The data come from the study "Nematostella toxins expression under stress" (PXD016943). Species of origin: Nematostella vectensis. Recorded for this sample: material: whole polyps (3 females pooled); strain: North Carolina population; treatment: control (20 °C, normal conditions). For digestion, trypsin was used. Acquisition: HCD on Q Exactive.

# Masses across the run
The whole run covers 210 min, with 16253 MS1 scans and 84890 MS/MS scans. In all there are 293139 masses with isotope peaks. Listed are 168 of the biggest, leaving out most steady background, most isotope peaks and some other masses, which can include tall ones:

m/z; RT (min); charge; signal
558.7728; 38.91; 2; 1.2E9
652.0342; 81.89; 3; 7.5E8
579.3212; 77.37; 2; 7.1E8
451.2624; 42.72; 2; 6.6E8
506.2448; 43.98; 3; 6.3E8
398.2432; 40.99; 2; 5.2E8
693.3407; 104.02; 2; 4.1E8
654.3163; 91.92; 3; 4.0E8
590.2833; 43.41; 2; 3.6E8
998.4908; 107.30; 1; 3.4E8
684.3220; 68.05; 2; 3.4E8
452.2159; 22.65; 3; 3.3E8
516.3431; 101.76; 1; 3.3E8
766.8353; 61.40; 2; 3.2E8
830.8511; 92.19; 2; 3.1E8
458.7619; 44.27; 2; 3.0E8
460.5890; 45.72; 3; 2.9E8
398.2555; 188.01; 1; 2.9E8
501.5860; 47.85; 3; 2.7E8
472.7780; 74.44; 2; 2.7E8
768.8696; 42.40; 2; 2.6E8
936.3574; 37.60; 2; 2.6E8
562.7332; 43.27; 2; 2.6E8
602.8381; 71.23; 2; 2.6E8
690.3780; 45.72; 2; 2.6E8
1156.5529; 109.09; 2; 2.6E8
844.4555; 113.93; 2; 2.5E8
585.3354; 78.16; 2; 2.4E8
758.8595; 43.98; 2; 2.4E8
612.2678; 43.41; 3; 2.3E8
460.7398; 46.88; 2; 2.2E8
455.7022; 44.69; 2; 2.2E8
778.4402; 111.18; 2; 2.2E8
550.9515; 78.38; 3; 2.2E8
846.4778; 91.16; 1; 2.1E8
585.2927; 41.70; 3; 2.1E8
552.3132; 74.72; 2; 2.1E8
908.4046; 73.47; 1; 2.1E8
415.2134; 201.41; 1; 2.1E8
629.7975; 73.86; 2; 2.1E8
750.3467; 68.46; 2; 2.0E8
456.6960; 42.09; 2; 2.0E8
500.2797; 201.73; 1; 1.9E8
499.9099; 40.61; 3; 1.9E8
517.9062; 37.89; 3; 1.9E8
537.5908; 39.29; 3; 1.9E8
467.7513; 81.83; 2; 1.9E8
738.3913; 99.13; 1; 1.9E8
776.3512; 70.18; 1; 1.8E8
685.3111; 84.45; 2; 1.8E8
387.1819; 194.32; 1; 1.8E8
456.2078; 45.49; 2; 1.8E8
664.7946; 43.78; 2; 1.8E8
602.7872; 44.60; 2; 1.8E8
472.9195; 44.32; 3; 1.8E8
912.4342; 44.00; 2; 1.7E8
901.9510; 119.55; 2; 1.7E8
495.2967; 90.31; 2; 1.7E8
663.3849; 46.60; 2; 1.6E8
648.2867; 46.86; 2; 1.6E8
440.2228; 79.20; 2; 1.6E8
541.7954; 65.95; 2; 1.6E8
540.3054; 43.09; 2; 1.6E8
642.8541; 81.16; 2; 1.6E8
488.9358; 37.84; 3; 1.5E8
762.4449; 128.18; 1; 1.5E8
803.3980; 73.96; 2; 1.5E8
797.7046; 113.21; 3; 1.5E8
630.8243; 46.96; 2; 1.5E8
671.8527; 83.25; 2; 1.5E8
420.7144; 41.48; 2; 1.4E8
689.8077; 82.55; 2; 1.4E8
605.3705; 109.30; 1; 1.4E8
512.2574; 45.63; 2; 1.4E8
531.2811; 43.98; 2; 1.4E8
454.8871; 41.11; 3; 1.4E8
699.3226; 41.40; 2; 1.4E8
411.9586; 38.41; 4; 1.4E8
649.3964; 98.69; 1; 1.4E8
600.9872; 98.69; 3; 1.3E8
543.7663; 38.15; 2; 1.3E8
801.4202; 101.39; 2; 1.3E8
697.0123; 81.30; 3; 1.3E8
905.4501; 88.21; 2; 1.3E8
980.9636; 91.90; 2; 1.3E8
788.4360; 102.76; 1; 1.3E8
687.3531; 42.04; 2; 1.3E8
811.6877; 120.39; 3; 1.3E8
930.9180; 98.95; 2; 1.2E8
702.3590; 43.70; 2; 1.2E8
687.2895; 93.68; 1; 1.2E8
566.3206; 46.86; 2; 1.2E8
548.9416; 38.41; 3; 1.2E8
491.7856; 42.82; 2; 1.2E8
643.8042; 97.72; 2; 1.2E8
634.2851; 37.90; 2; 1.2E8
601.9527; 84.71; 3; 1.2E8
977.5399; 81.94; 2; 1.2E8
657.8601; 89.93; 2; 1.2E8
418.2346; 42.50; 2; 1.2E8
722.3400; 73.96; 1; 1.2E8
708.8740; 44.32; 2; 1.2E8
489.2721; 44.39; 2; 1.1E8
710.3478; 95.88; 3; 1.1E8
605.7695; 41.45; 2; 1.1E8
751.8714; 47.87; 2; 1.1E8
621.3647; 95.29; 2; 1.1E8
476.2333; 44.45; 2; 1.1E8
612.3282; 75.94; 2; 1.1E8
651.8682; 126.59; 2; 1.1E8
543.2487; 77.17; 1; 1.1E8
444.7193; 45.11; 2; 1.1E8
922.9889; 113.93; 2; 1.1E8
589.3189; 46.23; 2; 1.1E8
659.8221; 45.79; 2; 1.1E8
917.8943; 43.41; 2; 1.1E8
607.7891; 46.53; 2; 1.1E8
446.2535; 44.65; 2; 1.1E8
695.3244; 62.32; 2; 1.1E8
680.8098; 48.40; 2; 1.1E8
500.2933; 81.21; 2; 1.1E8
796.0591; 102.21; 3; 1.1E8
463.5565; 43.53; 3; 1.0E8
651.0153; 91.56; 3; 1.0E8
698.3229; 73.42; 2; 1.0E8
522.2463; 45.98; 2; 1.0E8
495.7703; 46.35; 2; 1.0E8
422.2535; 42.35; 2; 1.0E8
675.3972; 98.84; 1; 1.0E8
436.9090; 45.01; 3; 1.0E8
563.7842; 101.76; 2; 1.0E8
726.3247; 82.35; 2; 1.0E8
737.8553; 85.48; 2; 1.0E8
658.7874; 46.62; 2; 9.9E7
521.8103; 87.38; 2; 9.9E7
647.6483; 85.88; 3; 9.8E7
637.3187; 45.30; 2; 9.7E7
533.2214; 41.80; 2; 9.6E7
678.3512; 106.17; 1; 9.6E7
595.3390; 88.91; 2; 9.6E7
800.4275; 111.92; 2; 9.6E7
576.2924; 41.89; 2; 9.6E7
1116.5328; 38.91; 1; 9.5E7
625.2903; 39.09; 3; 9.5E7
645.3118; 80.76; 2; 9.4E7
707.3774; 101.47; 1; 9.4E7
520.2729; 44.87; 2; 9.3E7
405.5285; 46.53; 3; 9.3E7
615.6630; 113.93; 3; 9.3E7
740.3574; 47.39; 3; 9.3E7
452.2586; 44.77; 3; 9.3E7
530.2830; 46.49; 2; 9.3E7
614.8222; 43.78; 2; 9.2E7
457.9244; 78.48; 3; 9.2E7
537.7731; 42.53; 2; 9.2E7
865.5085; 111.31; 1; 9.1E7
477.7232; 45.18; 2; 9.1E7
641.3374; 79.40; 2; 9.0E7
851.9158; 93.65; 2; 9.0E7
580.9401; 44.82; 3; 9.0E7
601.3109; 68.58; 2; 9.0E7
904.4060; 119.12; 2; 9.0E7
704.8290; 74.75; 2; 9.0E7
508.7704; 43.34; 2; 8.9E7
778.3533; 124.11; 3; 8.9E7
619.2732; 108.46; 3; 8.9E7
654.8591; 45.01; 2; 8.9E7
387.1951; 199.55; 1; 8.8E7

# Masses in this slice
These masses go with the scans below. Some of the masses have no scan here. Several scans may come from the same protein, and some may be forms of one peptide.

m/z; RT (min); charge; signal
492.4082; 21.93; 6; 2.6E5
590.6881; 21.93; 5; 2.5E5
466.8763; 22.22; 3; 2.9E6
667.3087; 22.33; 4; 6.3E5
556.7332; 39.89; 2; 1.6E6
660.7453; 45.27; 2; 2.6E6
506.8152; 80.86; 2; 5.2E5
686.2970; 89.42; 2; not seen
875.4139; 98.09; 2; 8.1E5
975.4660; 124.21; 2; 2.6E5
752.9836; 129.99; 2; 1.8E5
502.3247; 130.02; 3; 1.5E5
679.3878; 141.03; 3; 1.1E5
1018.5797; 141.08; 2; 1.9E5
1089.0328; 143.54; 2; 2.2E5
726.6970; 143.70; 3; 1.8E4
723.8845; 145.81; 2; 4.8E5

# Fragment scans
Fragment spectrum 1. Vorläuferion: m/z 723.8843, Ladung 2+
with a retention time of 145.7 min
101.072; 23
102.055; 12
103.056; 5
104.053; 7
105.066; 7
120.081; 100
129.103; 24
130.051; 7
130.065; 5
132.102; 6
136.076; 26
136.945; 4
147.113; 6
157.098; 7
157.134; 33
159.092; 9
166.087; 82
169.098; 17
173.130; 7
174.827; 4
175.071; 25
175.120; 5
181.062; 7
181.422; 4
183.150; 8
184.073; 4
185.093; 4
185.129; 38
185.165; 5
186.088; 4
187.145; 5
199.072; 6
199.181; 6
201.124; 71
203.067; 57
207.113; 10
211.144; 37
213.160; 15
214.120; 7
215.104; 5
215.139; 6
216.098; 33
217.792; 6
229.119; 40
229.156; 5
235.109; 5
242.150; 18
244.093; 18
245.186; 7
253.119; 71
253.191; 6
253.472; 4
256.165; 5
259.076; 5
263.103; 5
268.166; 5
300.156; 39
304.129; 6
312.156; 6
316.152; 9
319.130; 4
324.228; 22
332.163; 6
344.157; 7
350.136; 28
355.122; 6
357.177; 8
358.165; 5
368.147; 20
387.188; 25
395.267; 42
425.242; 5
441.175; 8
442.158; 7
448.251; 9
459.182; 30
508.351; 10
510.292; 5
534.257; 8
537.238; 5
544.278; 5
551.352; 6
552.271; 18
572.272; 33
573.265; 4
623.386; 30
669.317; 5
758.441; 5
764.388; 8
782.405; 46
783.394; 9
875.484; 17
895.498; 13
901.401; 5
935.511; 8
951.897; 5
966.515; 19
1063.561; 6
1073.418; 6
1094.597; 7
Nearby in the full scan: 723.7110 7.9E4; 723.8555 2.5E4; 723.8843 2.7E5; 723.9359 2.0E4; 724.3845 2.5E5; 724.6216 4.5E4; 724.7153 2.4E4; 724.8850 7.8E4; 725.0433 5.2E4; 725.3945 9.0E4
Ranked matches:
- SQQDLPLIAIDSF	confident, 99%
Assigned peaks: 101.072 -> imm Q, 120.081 -> imm F, 166.087 -> y1, 199.072 -> b2-NH3, 216.098 -> b2, 235.109 -> y2-H2O, 253.119 -> y2, 300.156 -> internal AID, 316.152 -> internal IDS, 324.228 -> internal LPL, 344.157 -> b3, 350.136 -> y3-H2O, 357.177 -> internal QDL, 368.147 -> y3, 387.188 -> internal AIDS, 395.267 -> internal PLIA, 441.175 -> b4-H2O, 442.158 -> b4-NH3, 459.182 -> b4, 508.351 -> internal PLIAI, 534.257 -> y5-H2O, 552.271 -> y5, 572.272 -> b5, 669.317 -> b6, 764.388 -> b7-H2O, 782.405 -> b7, 875.484 -> y8, 895.498 -> b8, 966.515 -> b9

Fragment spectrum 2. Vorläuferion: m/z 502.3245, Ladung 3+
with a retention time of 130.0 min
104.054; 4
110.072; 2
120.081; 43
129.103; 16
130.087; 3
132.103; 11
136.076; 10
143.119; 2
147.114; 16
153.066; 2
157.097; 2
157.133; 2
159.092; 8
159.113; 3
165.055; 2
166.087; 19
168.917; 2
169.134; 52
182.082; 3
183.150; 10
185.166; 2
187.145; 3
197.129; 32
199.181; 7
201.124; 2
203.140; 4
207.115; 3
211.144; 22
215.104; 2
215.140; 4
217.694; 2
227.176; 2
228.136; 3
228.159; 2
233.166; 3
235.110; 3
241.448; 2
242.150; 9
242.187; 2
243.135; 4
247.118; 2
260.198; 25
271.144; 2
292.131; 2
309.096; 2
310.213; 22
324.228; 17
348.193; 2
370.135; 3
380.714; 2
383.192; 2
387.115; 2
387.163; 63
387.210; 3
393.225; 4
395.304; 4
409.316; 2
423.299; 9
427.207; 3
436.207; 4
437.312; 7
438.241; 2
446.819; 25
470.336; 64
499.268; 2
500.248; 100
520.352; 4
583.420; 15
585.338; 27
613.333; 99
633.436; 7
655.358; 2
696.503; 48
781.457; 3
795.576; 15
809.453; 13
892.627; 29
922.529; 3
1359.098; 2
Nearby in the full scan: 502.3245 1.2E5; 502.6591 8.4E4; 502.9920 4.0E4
Ranked matches:
- RDDLLPVLLPILK	confident, 99%
Assigned peaks: 129.103 -> y1-H2O, 130.087 -> y1-NH3, 147.114 -> y1, 169.134 -> internal PV-CO, 183.150 -> internal LP-CO, 187.145 -> y3 2+, 197.129 -> internal PV, 199.181 -> internal LL-CO, 211.144 -> internal LP, 227.176 -> internal LL, 242.187 -> y2-H2O, 260.198 -> y2, 310.213 -> internal LPV, 324.228 -> internal LLP, 370.135 -> b3-NH3, 387.163 -> b3, 423.299 -> internal LLPV, 437.312 -> internal LLPI, 446.819 -> y8 2+, 470.336 -> y4, 500.248 -> b4, 520.352 -> internal PVLLP, 583.420 -> y5, 585.338 -> a5, 613.333 -> b5, 633.436 -> internal PVLLPI, 696.503 -> y6, 781.457 -> a7, 795.576 -> y7, 809.453 -> b7, 892.627 -> y8, 922.529 -> b8

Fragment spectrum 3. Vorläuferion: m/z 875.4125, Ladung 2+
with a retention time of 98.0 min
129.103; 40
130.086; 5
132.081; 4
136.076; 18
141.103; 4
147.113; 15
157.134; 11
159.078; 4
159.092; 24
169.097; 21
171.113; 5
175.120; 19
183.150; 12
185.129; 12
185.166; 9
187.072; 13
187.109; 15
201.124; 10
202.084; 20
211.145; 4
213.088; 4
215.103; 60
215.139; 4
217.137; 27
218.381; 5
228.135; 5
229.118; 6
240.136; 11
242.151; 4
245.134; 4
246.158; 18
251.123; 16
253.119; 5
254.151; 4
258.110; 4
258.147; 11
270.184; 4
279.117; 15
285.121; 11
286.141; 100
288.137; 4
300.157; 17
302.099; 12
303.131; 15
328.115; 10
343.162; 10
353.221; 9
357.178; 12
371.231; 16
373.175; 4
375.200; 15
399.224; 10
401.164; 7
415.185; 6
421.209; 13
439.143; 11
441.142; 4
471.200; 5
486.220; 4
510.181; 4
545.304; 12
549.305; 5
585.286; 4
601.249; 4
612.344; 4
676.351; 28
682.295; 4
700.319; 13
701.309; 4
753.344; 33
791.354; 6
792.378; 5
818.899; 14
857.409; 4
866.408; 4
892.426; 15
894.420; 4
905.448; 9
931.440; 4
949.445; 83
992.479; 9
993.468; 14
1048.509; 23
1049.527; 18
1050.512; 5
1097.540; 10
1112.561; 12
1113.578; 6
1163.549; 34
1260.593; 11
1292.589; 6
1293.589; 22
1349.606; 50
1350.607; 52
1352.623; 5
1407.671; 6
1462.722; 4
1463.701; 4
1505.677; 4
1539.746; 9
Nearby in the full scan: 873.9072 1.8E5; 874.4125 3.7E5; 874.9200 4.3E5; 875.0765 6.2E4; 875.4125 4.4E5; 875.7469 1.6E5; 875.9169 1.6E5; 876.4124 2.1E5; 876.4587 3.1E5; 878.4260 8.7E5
Ranked matches:
- VDALGEDVGTDMGIEAR at M+2	probable, 90%
Assigned peaks: 175.120 -> y1, 187.109 -> a2, 215.103 -> b2, 242.151 -> internal ALG, 246.158 -> y2, 258.147 -> a3, 286.141 -> b3, 300.157 -> internal DAL, 302.099 -> internal GED, 357.178 -> internal DALG, 371.231 -> a4, 373.175 -> internal DVGT, 375.200 -> y3, 399.224 -> b4, 415.185 -> internal LGED, 545.304 -> y5, 585.286 -> b6, 676.351 -> y6, 682.295 -> b7-H2O, 700.319 -> b7, 892.426 -> y8, 931.440 -> y9-H2O, 949.445 -> y9, 1048.509 -> y10, 1163.549 -> y11, 1292.589 -> y12, 1293.589 -> y12 isotope, 1349.606 -> y13, 1350.607 -> y13 isotope

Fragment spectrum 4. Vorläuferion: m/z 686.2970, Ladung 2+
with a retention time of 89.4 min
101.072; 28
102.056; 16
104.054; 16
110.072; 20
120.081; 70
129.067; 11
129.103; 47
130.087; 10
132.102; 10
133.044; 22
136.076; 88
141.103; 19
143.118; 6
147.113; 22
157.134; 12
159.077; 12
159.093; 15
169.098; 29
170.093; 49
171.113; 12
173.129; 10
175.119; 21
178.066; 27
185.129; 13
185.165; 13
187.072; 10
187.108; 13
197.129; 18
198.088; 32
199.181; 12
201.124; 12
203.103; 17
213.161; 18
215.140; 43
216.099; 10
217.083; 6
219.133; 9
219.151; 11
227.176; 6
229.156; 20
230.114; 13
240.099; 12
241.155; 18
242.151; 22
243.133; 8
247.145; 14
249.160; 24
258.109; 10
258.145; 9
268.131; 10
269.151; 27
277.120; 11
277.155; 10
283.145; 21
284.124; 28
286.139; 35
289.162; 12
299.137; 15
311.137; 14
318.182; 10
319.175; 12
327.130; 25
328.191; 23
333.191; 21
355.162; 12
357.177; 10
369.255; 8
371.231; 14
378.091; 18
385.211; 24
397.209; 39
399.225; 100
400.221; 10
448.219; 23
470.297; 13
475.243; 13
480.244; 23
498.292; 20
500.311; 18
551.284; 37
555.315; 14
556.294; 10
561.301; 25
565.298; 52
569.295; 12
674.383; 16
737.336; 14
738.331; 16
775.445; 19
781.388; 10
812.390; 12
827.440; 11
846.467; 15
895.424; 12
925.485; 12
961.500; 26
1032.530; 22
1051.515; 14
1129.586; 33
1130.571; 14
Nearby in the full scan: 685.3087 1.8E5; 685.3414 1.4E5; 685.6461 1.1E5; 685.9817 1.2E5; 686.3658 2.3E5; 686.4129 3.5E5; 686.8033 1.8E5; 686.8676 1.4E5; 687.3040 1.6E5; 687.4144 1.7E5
Ranked matches:
- C[+57.0215]C[+57.0215]GVNGYLDWK	probable, 90%
Assigned peaks: 129.103 -> y1-H2O, 130.087 -> y1-NH3, 133.044 -> a1, 136.076 -> imm Y, 147.113 -> y1, 159.093 -> imm W, 333.191 -> y2, 378.091 -> b3, 448.219 -> y3, 561.301 -> y4, 781.388 -> y6, 895.424 -> y7, 1051.515 -> y9

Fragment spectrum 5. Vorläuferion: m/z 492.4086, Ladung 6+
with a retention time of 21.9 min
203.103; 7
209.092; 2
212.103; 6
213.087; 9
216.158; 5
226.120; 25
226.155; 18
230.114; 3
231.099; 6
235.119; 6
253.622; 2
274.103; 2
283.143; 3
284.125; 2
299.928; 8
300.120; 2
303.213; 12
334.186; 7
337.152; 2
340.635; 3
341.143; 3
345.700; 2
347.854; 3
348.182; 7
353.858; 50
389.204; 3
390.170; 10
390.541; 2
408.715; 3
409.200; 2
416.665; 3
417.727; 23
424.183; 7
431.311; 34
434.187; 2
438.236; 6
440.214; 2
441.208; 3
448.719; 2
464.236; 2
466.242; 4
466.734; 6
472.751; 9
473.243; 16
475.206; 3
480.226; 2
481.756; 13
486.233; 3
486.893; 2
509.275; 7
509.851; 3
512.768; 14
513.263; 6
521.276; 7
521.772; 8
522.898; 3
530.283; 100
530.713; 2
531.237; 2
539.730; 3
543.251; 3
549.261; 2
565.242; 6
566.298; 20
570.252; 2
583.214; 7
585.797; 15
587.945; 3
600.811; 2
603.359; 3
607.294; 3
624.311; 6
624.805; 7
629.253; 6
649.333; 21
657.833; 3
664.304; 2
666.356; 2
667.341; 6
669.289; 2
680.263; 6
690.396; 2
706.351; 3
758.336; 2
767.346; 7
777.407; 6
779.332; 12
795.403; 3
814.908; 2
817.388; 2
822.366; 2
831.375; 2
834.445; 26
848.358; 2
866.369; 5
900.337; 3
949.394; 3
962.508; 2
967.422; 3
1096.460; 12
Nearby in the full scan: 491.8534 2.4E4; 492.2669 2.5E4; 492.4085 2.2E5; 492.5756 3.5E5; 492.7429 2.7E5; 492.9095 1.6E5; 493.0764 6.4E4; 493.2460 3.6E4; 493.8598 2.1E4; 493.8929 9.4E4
Ranked matches:
- VPHGDTGDSTEPKPDAGTQPQGSSGDKRK	confident, 99%
Assigned peaks: 203.103 -> internal TE-CO, 212.103 -> internal TQ-H2O, 213.087 -> internal PD, 216.158 -> y3 2+, 226.120 -> internal QP, 226.155 -> internal PK, 230.114 -> internal TQ, 231.099 -> internal TE, 235.119 -> internal PH, 253.622 -> b5 2+, 274.103 -> internal GDT, 283.143 -> internal PQG, 284.125 -> internal PDA, 303.213 -> y2, 334.186 -> b3, 345.700 -> y6 2+, 353.858 -> y10 3+, 390.170 -> b8 2+, 408.715 -> y8-H2O 2+, 417.727 -> y8 2+, 431.311 -> y3, 438.236 -> internal PKPD, 441.208 -> b13 3+, 472.751 -> y9-H2O 2+, 473.243 -> y9-NH3 2+, 475.206 -> b10-H2O 2+, 481.756 -> y9 2+, 509.275 -> internal PKPDA, 521.276 -> y10-H2O 2+, 521.772 -> y10-NH3 2+, 530.283 -> y10 2+, 539.730 -> b11-H2O 2+, 565.242 -> internal PHGDTG, 566.298 -> internal PKPDAG, 570.252 -> internal PDAGTQ, 585.797 -> y11-NH3 2+, 603.359 -> y5, 607.294 -> b6, 664.304 -> b7, 690.396 -> y6, 758.336 -> b15-H2O 2+, 767.346 -> b15 2+, 779.332 -> b8, 814.908 -> y16 2+, 822.366 -> b17-H2O 2+, 831.375 -> b17 2+, 834.445 -> y8, 848.358 -> b9-H2O, 866.369 -> b9, 949.394 -> b10-H2O, 962.508 -> y9, 967.422 -> b10, 1096.460 -> b11

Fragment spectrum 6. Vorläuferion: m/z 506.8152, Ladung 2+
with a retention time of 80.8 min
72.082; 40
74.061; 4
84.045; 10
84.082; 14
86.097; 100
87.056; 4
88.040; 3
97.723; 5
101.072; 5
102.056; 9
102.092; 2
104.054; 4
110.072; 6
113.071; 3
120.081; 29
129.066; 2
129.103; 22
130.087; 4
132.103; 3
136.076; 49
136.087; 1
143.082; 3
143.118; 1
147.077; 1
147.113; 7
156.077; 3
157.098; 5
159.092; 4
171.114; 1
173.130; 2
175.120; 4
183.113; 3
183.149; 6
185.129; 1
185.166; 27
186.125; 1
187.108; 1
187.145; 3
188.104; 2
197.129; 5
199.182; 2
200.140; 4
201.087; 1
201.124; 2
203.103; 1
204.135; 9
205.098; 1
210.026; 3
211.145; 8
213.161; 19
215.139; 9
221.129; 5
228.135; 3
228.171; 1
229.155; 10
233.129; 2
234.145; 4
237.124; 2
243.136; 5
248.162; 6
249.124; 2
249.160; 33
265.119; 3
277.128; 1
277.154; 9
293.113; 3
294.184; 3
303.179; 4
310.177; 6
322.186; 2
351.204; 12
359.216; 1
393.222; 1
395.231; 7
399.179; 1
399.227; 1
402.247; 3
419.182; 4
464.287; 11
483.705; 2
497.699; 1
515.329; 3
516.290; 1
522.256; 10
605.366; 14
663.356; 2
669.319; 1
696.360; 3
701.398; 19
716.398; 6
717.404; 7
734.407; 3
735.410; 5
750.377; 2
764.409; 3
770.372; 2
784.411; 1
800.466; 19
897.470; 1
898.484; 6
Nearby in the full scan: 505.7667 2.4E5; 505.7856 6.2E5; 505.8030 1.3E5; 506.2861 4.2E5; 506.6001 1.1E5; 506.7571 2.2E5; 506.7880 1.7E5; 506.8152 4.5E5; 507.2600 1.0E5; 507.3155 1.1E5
Ranked matches:
- VLVGELVGAR	possible, 60%
- anything else	possible, 40%
Assigned peaks: 72.082 -> imm V, 84.045 -> imm E-H2O, 86.097 -> imm L/I, 102.056 -> imm E, 175.120 -> y1, 185.166 -> a2, 213.161 -> b2, 228.135 -> internal VGA, 303.179 -> y3, 351.204 -> y7 2+, 399.227 -> internal LVGE, 402.247 -> y4, 515.329 -> y5, 701.398 -> y7, 800.466 -> y8

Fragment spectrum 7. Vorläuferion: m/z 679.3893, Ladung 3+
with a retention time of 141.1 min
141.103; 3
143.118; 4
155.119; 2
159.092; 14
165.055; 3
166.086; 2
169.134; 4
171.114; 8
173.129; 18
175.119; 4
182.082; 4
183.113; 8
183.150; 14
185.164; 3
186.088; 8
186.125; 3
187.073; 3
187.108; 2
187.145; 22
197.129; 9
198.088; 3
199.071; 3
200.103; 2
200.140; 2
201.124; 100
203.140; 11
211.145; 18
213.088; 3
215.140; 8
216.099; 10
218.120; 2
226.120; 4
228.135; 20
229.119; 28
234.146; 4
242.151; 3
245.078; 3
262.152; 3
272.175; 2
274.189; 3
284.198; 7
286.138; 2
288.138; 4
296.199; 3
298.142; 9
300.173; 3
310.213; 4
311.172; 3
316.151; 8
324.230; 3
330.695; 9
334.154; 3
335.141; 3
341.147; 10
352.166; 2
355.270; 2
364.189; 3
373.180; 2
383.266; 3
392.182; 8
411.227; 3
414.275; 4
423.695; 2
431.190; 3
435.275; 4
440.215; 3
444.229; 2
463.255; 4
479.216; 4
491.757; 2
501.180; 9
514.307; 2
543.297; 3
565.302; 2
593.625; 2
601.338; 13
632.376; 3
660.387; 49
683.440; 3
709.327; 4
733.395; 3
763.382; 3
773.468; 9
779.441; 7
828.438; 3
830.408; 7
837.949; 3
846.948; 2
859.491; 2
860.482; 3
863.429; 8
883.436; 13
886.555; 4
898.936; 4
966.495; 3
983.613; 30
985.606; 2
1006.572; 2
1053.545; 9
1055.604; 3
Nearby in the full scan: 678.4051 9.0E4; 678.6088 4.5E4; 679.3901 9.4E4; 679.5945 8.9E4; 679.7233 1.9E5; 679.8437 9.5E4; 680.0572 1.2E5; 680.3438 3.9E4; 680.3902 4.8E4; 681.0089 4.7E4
Ranked matches:
- LGLVC[+57.0215]PQDVAPLLPQFIR	confident, 99%
Assigned peaks: 143.118 -> a2, 171.114 -> b2, 175.119 -> y1, 284.198 -> b3, 286.138 -> internal DVA, 324.230 -> internal PLL, 330.695 -> y5 2+, 341.147 -> internal PQD, 355.270 -> a4, 383.266 -> b4, 435.275 -> y3, 440.215 -> internal PQDV, 501.180 -> internal C[+57.0215]PQD, 543.297 -> b5, 660.387 -> y5, 773.468 -> y6, 883.436 -> b8, 886.555 -> y7, 983.613 -> y8, 1053.545 -> b10

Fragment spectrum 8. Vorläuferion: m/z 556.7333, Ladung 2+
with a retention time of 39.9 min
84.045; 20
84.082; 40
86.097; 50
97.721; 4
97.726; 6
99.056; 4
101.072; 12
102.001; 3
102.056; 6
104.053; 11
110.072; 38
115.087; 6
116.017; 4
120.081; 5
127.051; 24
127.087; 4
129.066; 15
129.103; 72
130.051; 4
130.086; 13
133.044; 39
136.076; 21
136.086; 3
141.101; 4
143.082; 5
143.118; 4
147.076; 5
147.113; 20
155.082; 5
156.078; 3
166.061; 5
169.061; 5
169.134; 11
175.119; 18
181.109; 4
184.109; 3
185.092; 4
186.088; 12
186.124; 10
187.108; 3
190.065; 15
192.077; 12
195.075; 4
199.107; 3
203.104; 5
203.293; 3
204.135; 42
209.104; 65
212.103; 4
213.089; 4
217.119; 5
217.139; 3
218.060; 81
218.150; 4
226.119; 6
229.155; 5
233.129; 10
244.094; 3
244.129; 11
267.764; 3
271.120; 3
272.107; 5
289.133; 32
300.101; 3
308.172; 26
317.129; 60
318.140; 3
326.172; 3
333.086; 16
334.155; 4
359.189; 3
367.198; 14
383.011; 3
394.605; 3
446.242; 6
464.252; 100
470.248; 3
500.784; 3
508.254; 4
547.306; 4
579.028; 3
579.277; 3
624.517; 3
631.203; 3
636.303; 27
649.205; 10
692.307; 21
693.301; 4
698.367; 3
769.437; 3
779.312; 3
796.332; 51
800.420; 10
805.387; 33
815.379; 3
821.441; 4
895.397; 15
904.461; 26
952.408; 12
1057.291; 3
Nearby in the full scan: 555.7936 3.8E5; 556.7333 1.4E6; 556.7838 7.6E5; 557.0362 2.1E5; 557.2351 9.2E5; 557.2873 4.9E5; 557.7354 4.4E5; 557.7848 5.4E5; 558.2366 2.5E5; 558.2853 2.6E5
Ranked matches:
- C[+57.0215]GVC[+57.0215]GDPYGK	confident, 99%
Assigned peaks: 84.082 -> imm K-NH3, 129.103 -> y1-H2O, 130.086 -> y1-NH3, 133.044 -> a1, 136.076 -> imm Y, 147.113 -> y1, 185.092 -> internal DP-CO, 186.124 -> y2-H2O, 187.108 -> y2-NH3, 190.065 -> a2, 204.135 -> y2, 213.089 -> internal DP, 218.060 -> b2, 289.133 -> a3, 317.129 -> b3, 333.086 -> internal C[+57.0215]GD, 367.198 -> y3, 446.242 -> y4-H2O, 464.252 -> y4, 579.277 -> y5, 631.203 -> b6-H2O, 636.303 -> y6, 649.205 -> b6, 779.312 -> y7-NH3, 796.332 -> y7, 895.397 -> y8

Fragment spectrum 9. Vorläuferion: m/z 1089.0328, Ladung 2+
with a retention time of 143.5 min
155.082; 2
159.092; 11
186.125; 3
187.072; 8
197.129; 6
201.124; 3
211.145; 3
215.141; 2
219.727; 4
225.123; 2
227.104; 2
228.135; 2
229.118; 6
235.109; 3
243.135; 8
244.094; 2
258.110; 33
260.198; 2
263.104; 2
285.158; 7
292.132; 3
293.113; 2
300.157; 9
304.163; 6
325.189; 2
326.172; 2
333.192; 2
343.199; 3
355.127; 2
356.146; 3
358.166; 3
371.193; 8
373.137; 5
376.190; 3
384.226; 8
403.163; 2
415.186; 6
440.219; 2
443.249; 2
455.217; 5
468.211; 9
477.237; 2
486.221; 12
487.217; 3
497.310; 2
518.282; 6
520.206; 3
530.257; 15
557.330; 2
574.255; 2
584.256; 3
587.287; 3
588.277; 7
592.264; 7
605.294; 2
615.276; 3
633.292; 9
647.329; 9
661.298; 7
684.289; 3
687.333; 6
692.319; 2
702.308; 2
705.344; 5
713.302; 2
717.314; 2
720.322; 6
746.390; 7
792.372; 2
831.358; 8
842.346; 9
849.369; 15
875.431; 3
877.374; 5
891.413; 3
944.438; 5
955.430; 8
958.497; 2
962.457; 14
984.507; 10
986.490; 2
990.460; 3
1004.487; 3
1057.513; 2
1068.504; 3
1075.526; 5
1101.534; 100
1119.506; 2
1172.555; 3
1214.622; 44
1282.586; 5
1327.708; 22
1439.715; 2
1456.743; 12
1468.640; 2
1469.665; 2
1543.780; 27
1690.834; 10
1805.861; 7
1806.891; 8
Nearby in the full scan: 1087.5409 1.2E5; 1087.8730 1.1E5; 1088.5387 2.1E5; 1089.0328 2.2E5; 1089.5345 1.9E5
Ranked matches:
- AGELDFSEILPEEVEEELK at M+1	probable, 90%
Assigned peaks: 187.072 -> internal GE, 201.124 -> internal LD-CO, 211.145 -> internal LP, 215.141 -> internal EL-CO, 225.123 -> internal EL-H2O, 227.104 -> internal PE, 229.118 -> internal LD, 235.109 -> internal FS, 243.135 -> internal EL, 258.110 -> b3, 260.198 -> y2, 263.104 -> internal DF, 300.157 -> internal GEL, 343.199 -> a4, 356.146 -> internal PEE, 371.193 -> b4, 376.190 -> internal LDF, 415.186 -> internal GELD, 443.249 -> internal SEIL, 455.217 -> internal PEEV, 468.211 -> b5-H2O, 477.237 -> internal FSEI, 486.221 -> b5, 518.282 -> y4, 584.256 -> internal PEEVE, 605.294 -> a6, 615.276 -> b6-H2O, 633.292 -> b6, 647.329 -> y5, 702.308 -> b7-H2O, 713.302 -> internal PEEVEE, 720.322 -> b7, 746.390 -> y6, 831.358 -> b8-H2O, 849.369 -> b8, 875.431 -> y7, 944.438 -> b9-H2O, 962.457 -> b9, 1004.487 -> y8, 1057.513 -> b10-H2O, 1075.526 -> b10, 1101.534 -> y9, 1214.622 -> y10, 1327.708 -> y11, 1439.715 -> y12-NH3, 1456.743 -> y12, 1543.780 -> y13, 1690.834 -> y14, 1805.861 -> y15

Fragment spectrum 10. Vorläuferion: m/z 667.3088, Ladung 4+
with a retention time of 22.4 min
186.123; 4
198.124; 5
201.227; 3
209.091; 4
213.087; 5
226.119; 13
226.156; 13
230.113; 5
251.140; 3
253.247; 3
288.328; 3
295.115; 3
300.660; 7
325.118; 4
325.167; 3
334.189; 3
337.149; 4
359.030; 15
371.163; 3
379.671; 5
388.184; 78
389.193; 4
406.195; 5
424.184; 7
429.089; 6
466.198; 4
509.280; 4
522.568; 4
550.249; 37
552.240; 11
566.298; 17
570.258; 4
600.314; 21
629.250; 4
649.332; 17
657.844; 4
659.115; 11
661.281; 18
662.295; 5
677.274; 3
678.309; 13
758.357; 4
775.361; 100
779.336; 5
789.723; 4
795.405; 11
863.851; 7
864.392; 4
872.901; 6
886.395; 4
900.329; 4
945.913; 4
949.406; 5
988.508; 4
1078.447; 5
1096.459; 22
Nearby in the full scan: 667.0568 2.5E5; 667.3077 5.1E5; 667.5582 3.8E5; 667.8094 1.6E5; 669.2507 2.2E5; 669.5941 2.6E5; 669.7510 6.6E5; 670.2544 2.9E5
Ranked matches:
- VPHGDTGDSTEPKPDAGTQPQGSSGDK at M+1	probable, 85%
- anything else	unlikely, 15%
Assigned peaks: 198.124 -> internal QP-CO, 213.087 -> internal PD, 226.119 -> internal QP, 226.156 -> internal PK, 230.113 -> internal TQ, 334.189 -> b3, 379.671 -> y8-NH3 2+, 388.184 -> y8 2+, 406.195 -> y4, 550.249 -> y6, 566.298 -> internal PKPDAG, 570.258 -> internal PDAGTQ, 661.281 -> y7-NH3, 678.309 -> y7, 775.361 -> y8, 779.336 -> b8, 872.901 -> b18-H2O 2+, 886.395 -> y9-NH3, 949.406 -> b10-H2O, 1078.447 -> b11-H2O, 1096.459 -> b11

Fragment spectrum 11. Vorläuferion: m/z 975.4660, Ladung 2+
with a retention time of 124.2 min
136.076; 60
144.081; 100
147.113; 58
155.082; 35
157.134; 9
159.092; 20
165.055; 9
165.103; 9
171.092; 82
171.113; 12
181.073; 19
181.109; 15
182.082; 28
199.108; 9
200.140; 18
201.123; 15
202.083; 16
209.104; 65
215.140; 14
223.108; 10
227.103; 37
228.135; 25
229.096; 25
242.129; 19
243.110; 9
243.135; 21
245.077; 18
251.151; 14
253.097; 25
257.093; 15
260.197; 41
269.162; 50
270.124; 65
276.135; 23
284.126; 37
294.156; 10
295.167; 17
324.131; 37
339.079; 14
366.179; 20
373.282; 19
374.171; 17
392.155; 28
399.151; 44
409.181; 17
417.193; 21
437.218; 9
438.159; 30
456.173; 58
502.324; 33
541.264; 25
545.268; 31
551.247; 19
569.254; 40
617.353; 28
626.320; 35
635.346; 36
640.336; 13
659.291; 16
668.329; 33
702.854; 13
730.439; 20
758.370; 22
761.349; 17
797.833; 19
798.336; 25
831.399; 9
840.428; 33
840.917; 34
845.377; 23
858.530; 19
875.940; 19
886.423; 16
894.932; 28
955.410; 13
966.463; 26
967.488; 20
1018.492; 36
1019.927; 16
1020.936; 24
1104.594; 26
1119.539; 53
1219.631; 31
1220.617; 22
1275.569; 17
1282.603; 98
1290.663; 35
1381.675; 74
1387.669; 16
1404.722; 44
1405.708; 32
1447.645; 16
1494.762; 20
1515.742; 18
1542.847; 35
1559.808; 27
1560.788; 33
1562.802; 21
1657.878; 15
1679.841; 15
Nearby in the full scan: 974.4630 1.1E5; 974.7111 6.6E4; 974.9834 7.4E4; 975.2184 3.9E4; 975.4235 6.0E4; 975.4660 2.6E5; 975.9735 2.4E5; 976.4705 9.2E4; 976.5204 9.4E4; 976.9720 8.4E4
Ranked matches:
- GPEGDIVYTGSLTDFEHL	confident, 99%
Assigned peaks: 136.076 -> imm Y, 155.082 -> b2, 251.151 -> y2-H2O, 269.162 -> y2, 284.126 -> b3, 399.151 -> internal PEGD, 438.159 -> b5-H2O, 456.173 -> b5, 541.264 -> a6, 545.268 -> y4, 551.247 -> b6-H2O, 569.254 -> b6, 640.336 -> a7, 668.329 -> b7, 761.349 -> y6, 831.399 -> b8, 966.463 -> precursor-H2O 2+, 1018.492 -> y9, 1119.539 -> y10, 1282.603 -> y11, 1381.675 -> y12, 1494.762 -> y13

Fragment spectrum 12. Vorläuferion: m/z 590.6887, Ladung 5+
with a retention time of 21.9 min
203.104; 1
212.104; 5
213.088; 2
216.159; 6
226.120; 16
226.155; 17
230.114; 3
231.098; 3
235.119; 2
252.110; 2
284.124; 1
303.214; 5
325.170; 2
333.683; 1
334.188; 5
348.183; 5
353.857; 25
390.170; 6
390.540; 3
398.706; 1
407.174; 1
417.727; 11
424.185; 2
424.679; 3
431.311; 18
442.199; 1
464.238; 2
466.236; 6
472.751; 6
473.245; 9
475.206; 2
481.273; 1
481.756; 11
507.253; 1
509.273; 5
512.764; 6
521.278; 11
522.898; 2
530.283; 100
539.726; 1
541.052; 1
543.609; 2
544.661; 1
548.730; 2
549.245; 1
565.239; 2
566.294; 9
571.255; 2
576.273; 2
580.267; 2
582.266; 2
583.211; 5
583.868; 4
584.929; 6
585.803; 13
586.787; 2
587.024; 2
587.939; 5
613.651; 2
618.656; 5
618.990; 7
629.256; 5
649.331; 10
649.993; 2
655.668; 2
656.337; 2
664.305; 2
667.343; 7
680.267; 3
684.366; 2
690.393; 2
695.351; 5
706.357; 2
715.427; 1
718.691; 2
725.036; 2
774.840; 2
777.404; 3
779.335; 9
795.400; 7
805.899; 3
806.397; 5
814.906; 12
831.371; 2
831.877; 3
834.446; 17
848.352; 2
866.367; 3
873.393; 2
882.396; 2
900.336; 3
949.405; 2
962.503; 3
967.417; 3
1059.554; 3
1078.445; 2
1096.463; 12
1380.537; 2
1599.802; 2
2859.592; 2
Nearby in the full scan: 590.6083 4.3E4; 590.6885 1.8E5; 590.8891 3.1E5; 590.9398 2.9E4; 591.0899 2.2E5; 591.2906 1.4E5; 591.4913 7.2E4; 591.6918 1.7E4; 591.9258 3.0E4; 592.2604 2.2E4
Same neutral mass as scan 5, in a different charge state and at about the same time. The peaks in common include scan 5's y6, y8, y8 2+, y9, y9 2+, y10 2+, y10 3+ and y16 2+.
Ranked matches:
- VPHGDTGDSTEPKPDAGTQPQGSSGDKRK	confident, 99%
Assigned peaks: 203.104 -> internal TE-CO, 212.104 -> internal TQ-H2O, 213.088 -> internal PD, 216.159 -> y3 2+, 226.120 -> internal QP, 226.155 -> internal PK, 230.114 -> internal TQ, 231.098 -> internal TE, 235.119 -> internal PH, 284.124 -> internal PDA, 303.214 -> y2, 334.188 -> b3, 353.857 -> y10 3+, 390.170 -> b8 2+, 417.727 -> y8 2+, 424.679 -> b9-H2O 2+, 431.311 -> y3, 472.751 -> y9-H2O 2+, 473.245 -> y9-NH3 2+, 475.206 -> b10-H2O 2+, 481.756 -> y9 2+, 509.273 -> internal PKPDA, 521.278 -> y10-H2O 2+, 530.283 -> y10 2+, 539.726 -> b11-H2O 2+, 543.609 -> y16 3+, 548.730 -> b11 2+, 565.239 -> internal PHGDTG, 566.294 -> internal PKPDAG, 585.803 -> y11-NH3 2+, 618.656 -> y18 3+, 618.990 -> y18 3+ isotope, 664.305 -> b7, 690.393 -> y6, 695.351 -> y20 3+, 779.335 -> b8, 805.899 -> y16-H2O 2+, 806.397 -> y16-NH3 2+, 814.906 -> y16 2+, 831.371 -> b17 2+, 831.877 -> b17 2+ isotope, 834.446 -> y8, 848.352 -> b9-H2O, 866.367 -> b9, 873.393 -> b18-NH3 2+, 949.405 -> b10-H2O, 962.503 -> y9, 967.417 -> b10, 1059.554 -> y10, 1078.445 -> b11-H2O, 1096.463 -> b11

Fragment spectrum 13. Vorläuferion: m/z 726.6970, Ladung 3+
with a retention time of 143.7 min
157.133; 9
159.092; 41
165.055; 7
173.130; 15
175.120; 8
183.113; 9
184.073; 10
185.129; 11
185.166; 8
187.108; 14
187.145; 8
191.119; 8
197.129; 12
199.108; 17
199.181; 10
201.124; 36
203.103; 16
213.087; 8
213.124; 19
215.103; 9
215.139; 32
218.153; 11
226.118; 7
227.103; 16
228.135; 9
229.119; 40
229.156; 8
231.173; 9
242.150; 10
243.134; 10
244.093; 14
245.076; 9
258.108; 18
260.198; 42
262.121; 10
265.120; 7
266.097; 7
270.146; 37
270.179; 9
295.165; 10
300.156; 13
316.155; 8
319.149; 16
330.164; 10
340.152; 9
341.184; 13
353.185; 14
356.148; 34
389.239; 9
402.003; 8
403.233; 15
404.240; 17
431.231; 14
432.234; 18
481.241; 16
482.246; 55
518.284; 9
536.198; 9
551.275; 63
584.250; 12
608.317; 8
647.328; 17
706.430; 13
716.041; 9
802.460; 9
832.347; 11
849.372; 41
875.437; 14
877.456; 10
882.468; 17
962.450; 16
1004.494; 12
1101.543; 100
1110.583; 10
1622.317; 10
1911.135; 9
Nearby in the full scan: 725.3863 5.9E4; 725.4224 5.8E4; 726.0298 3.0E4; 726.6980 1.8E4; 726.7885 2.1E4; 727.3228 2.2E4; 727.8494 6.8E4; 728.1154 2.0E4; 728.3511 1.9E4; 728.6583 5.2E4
Ranked matches:
- AGELDFSEILPEEVEEELK at M+2	confident, 99%
Assigned peaks: 258.108 -> b3, 260.198 -> y2, 300.156 -> internal GEL, 353.185 -> b4-H2O, 356.148 -> internal PEE, 389.239 -> y3, 518.284 -> y4, 551.275 -> y9 2+, 647.328 -> y5, 849.372 -> b8, 875.437 -> y7, 962.450 -> b9, 1004.494 -> y8, 1101.543 -> y9

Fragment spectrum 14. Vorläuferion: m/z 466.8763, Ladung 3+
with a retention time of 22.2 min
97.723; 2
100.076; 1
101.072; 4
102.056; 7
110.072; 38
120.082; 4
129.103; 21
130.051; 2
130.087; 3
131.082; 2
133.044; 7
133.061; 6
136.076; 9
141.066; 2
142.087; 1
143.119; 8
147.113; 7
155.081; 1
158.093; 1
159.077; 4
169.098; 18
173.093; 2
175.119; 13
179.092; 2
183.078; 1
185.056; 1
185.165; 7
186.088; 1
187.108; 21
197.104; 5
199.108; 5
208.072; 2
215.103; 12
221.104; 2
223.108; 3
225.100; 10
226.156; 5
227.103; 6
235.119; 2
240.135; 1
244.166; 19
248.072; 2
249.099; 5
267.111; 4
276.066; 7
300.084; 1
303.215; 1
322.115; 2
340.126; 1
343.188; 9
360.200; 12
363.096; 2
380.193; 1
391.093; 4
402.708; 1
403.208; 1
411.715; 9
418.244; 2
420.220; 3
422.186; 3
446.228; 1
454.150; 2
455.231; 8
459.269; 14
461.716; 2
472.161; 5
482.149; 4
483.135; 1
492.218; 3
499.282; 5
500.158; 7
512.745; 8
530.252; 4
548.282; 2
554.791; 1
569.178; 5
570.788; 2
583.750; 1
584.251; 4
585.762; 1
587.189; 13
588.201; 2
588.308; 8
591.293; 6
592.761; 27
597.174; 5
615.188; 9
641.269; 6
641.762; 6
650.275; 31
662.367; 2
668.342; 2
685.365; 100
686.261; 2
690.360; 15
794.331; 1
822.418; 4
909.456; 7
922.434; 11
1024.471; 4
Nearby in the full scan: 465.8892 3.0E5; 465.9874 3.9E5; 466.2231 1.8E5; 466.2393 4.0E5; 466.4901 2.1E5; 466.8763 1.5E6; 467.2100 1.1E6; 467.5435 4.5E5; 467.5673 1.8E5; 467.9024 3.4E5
Ranked matches:
- VDC[+57.0215]DSHPEVGQR	confident, 99%
Assigned peaks: 101.072 -> imm Q, 102.056 -> imm E, 110.072 -> imm H, 133.044 -> imm C(cam), 158.093 -> y1-NH3, 175.119 -> y1, 186.088 -> internal GQ, 187.108 -> a2, 197.104 -> internal SH-CO, 199.108 -> internal PE-CO, 215.103 -> b2, 225.100 -> internal SH, 227.103 -> internal PE, 235.119 -> internal HP, 248.072 -> internal DC[+57.0215]-CO, 276.066 -> internal DC[+57.0215], 322.115 -> internal DSH-H2O, 340.126 -> internal DSH, 343.188 -> y6 2+, 360.200 -> y3, 363.096 -> internal C[+57.0215]DS, 391.093 -> internal DC[+57.0215]D, 402.708 -> y7-H2O 2+, 411.715 -> y7 2+, 446.228 -> y8-H2O 2+, 455.231 -> y8 2+, 459.269 -> y4, 500.158 -> internal C[+57.0215]DSH, 512.745 -> y9 2+, 583.750 -> y10-H2O 2+, 584.251 -> y10-NH3 2+, 588.308 -> y5, 592.761 -> y10 2+, 641.269 -> y11-H2O 2+, 641.762 -> y11-NH3 2+, 650.275 -> y11 2+, 668.342 -> y6-NH3, 685.365 -> y6, 822.418 -> y7, 909.456 -> y8

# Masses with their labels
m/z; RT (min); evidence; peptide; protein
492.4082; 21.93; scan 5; VPHGDTGDSTEPKPDAGTQPQGSSGDKRK; Thioredoxin domain-containing protein (A7SG87)
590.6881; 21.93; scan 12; VPHGDTGDSTEPKPDAGTQPQGSSGDKRK; Thioredoxin domain-containing protein (A7SG87)
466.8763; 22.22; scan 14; VDC[+57.0215]DSHPEVGQR; Thioredoxin domain-containing protein (A7SG87)
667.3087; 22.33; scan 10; VPHGDTGDSTEPKPDAGTQPQGSSGDK at M+1; Thioredoxin domain-containing protein (A7SG87)
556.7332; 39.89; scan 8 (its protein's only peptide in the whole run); C[+57.0215]GVC[+57.0215]GDPYGK; Chitin-binding type-4 domain-containing protein (A7SSA3) (rests on one peptide)
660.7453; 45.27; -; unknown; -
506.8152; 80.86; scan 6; VLVGELVGAR (uncertain); Nucleolar protein 58 (A7RI45), if the peptide is right
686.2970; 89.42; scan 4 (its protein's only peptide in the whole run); C[+57.0215]C[+57.0215]GVNGYLDWK; Tetraspanin (A7SLY4) (rests on one peptide)
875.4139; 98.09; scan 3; VDALGEDVGTDMGIEAR at M+2; Nucleolar protein 58 (A7RI45)
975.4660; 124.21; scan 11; GPEGDIVYTGSLTDFEHL; Thioredoxin domain-containing protein (A7SG87)
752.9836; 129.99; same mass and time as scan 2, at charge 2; RDDLLPVLLPILK; Importin N-terminal domain-containing protein (A7S6U9)
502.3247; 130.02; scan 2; RDDLLPVLLPILK; Importin N-terminal domain-containing protein (A7S6U9)
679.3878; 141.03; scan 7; LGLVC[+57.0215]PQDVAPLLPQFIR; Importin N-terminal domain-containing protein (A7S6U9)
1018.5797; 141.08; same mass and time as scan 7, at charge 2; LGLVC[+57.0215]PQDVAPLLPQFIR; Importin N-terminal domain-containing protein (A7S6U9)
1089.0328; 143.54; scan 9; AGELDFSEILPEEVEEELK at M+1; Nucleolar protein 58 (A7RI45)
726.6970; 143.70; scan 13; AGELDFSEILPEEVEEELK at M+2; Nucleolar protein 58 (A7RI45)
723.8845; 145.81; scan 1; SQQDLPLIAIDSF; Thioredoxin domain-containing protein (A7SG87)

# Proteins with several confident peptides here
- Scans 1, 5, 10, 11, 12 and 14: 5 peptides of Thioredoxin domain-containing protein (NEMVEDRAFT_v1g237233, A7SG87). These scans cover residues 84-95, 210-227, 308-320 and 373-401 of its 428 residues.
- Scans 2 and 7: 2 peptides of Importin N-terminal domain-containing protein (NEMVEDRAFT_v1g243273, A7S6U9). These scans cover residues 387-399 and 774-791 of its 886 residues.
- Scans 3, 9 and 13: 2 peptides of Nucleolar protein 58 (NEMVEDRAFT_v1g238448, A7RI45). These scans cover residues 218-236 and 373-389 of its 514 residues. Scan 6 may belong here too.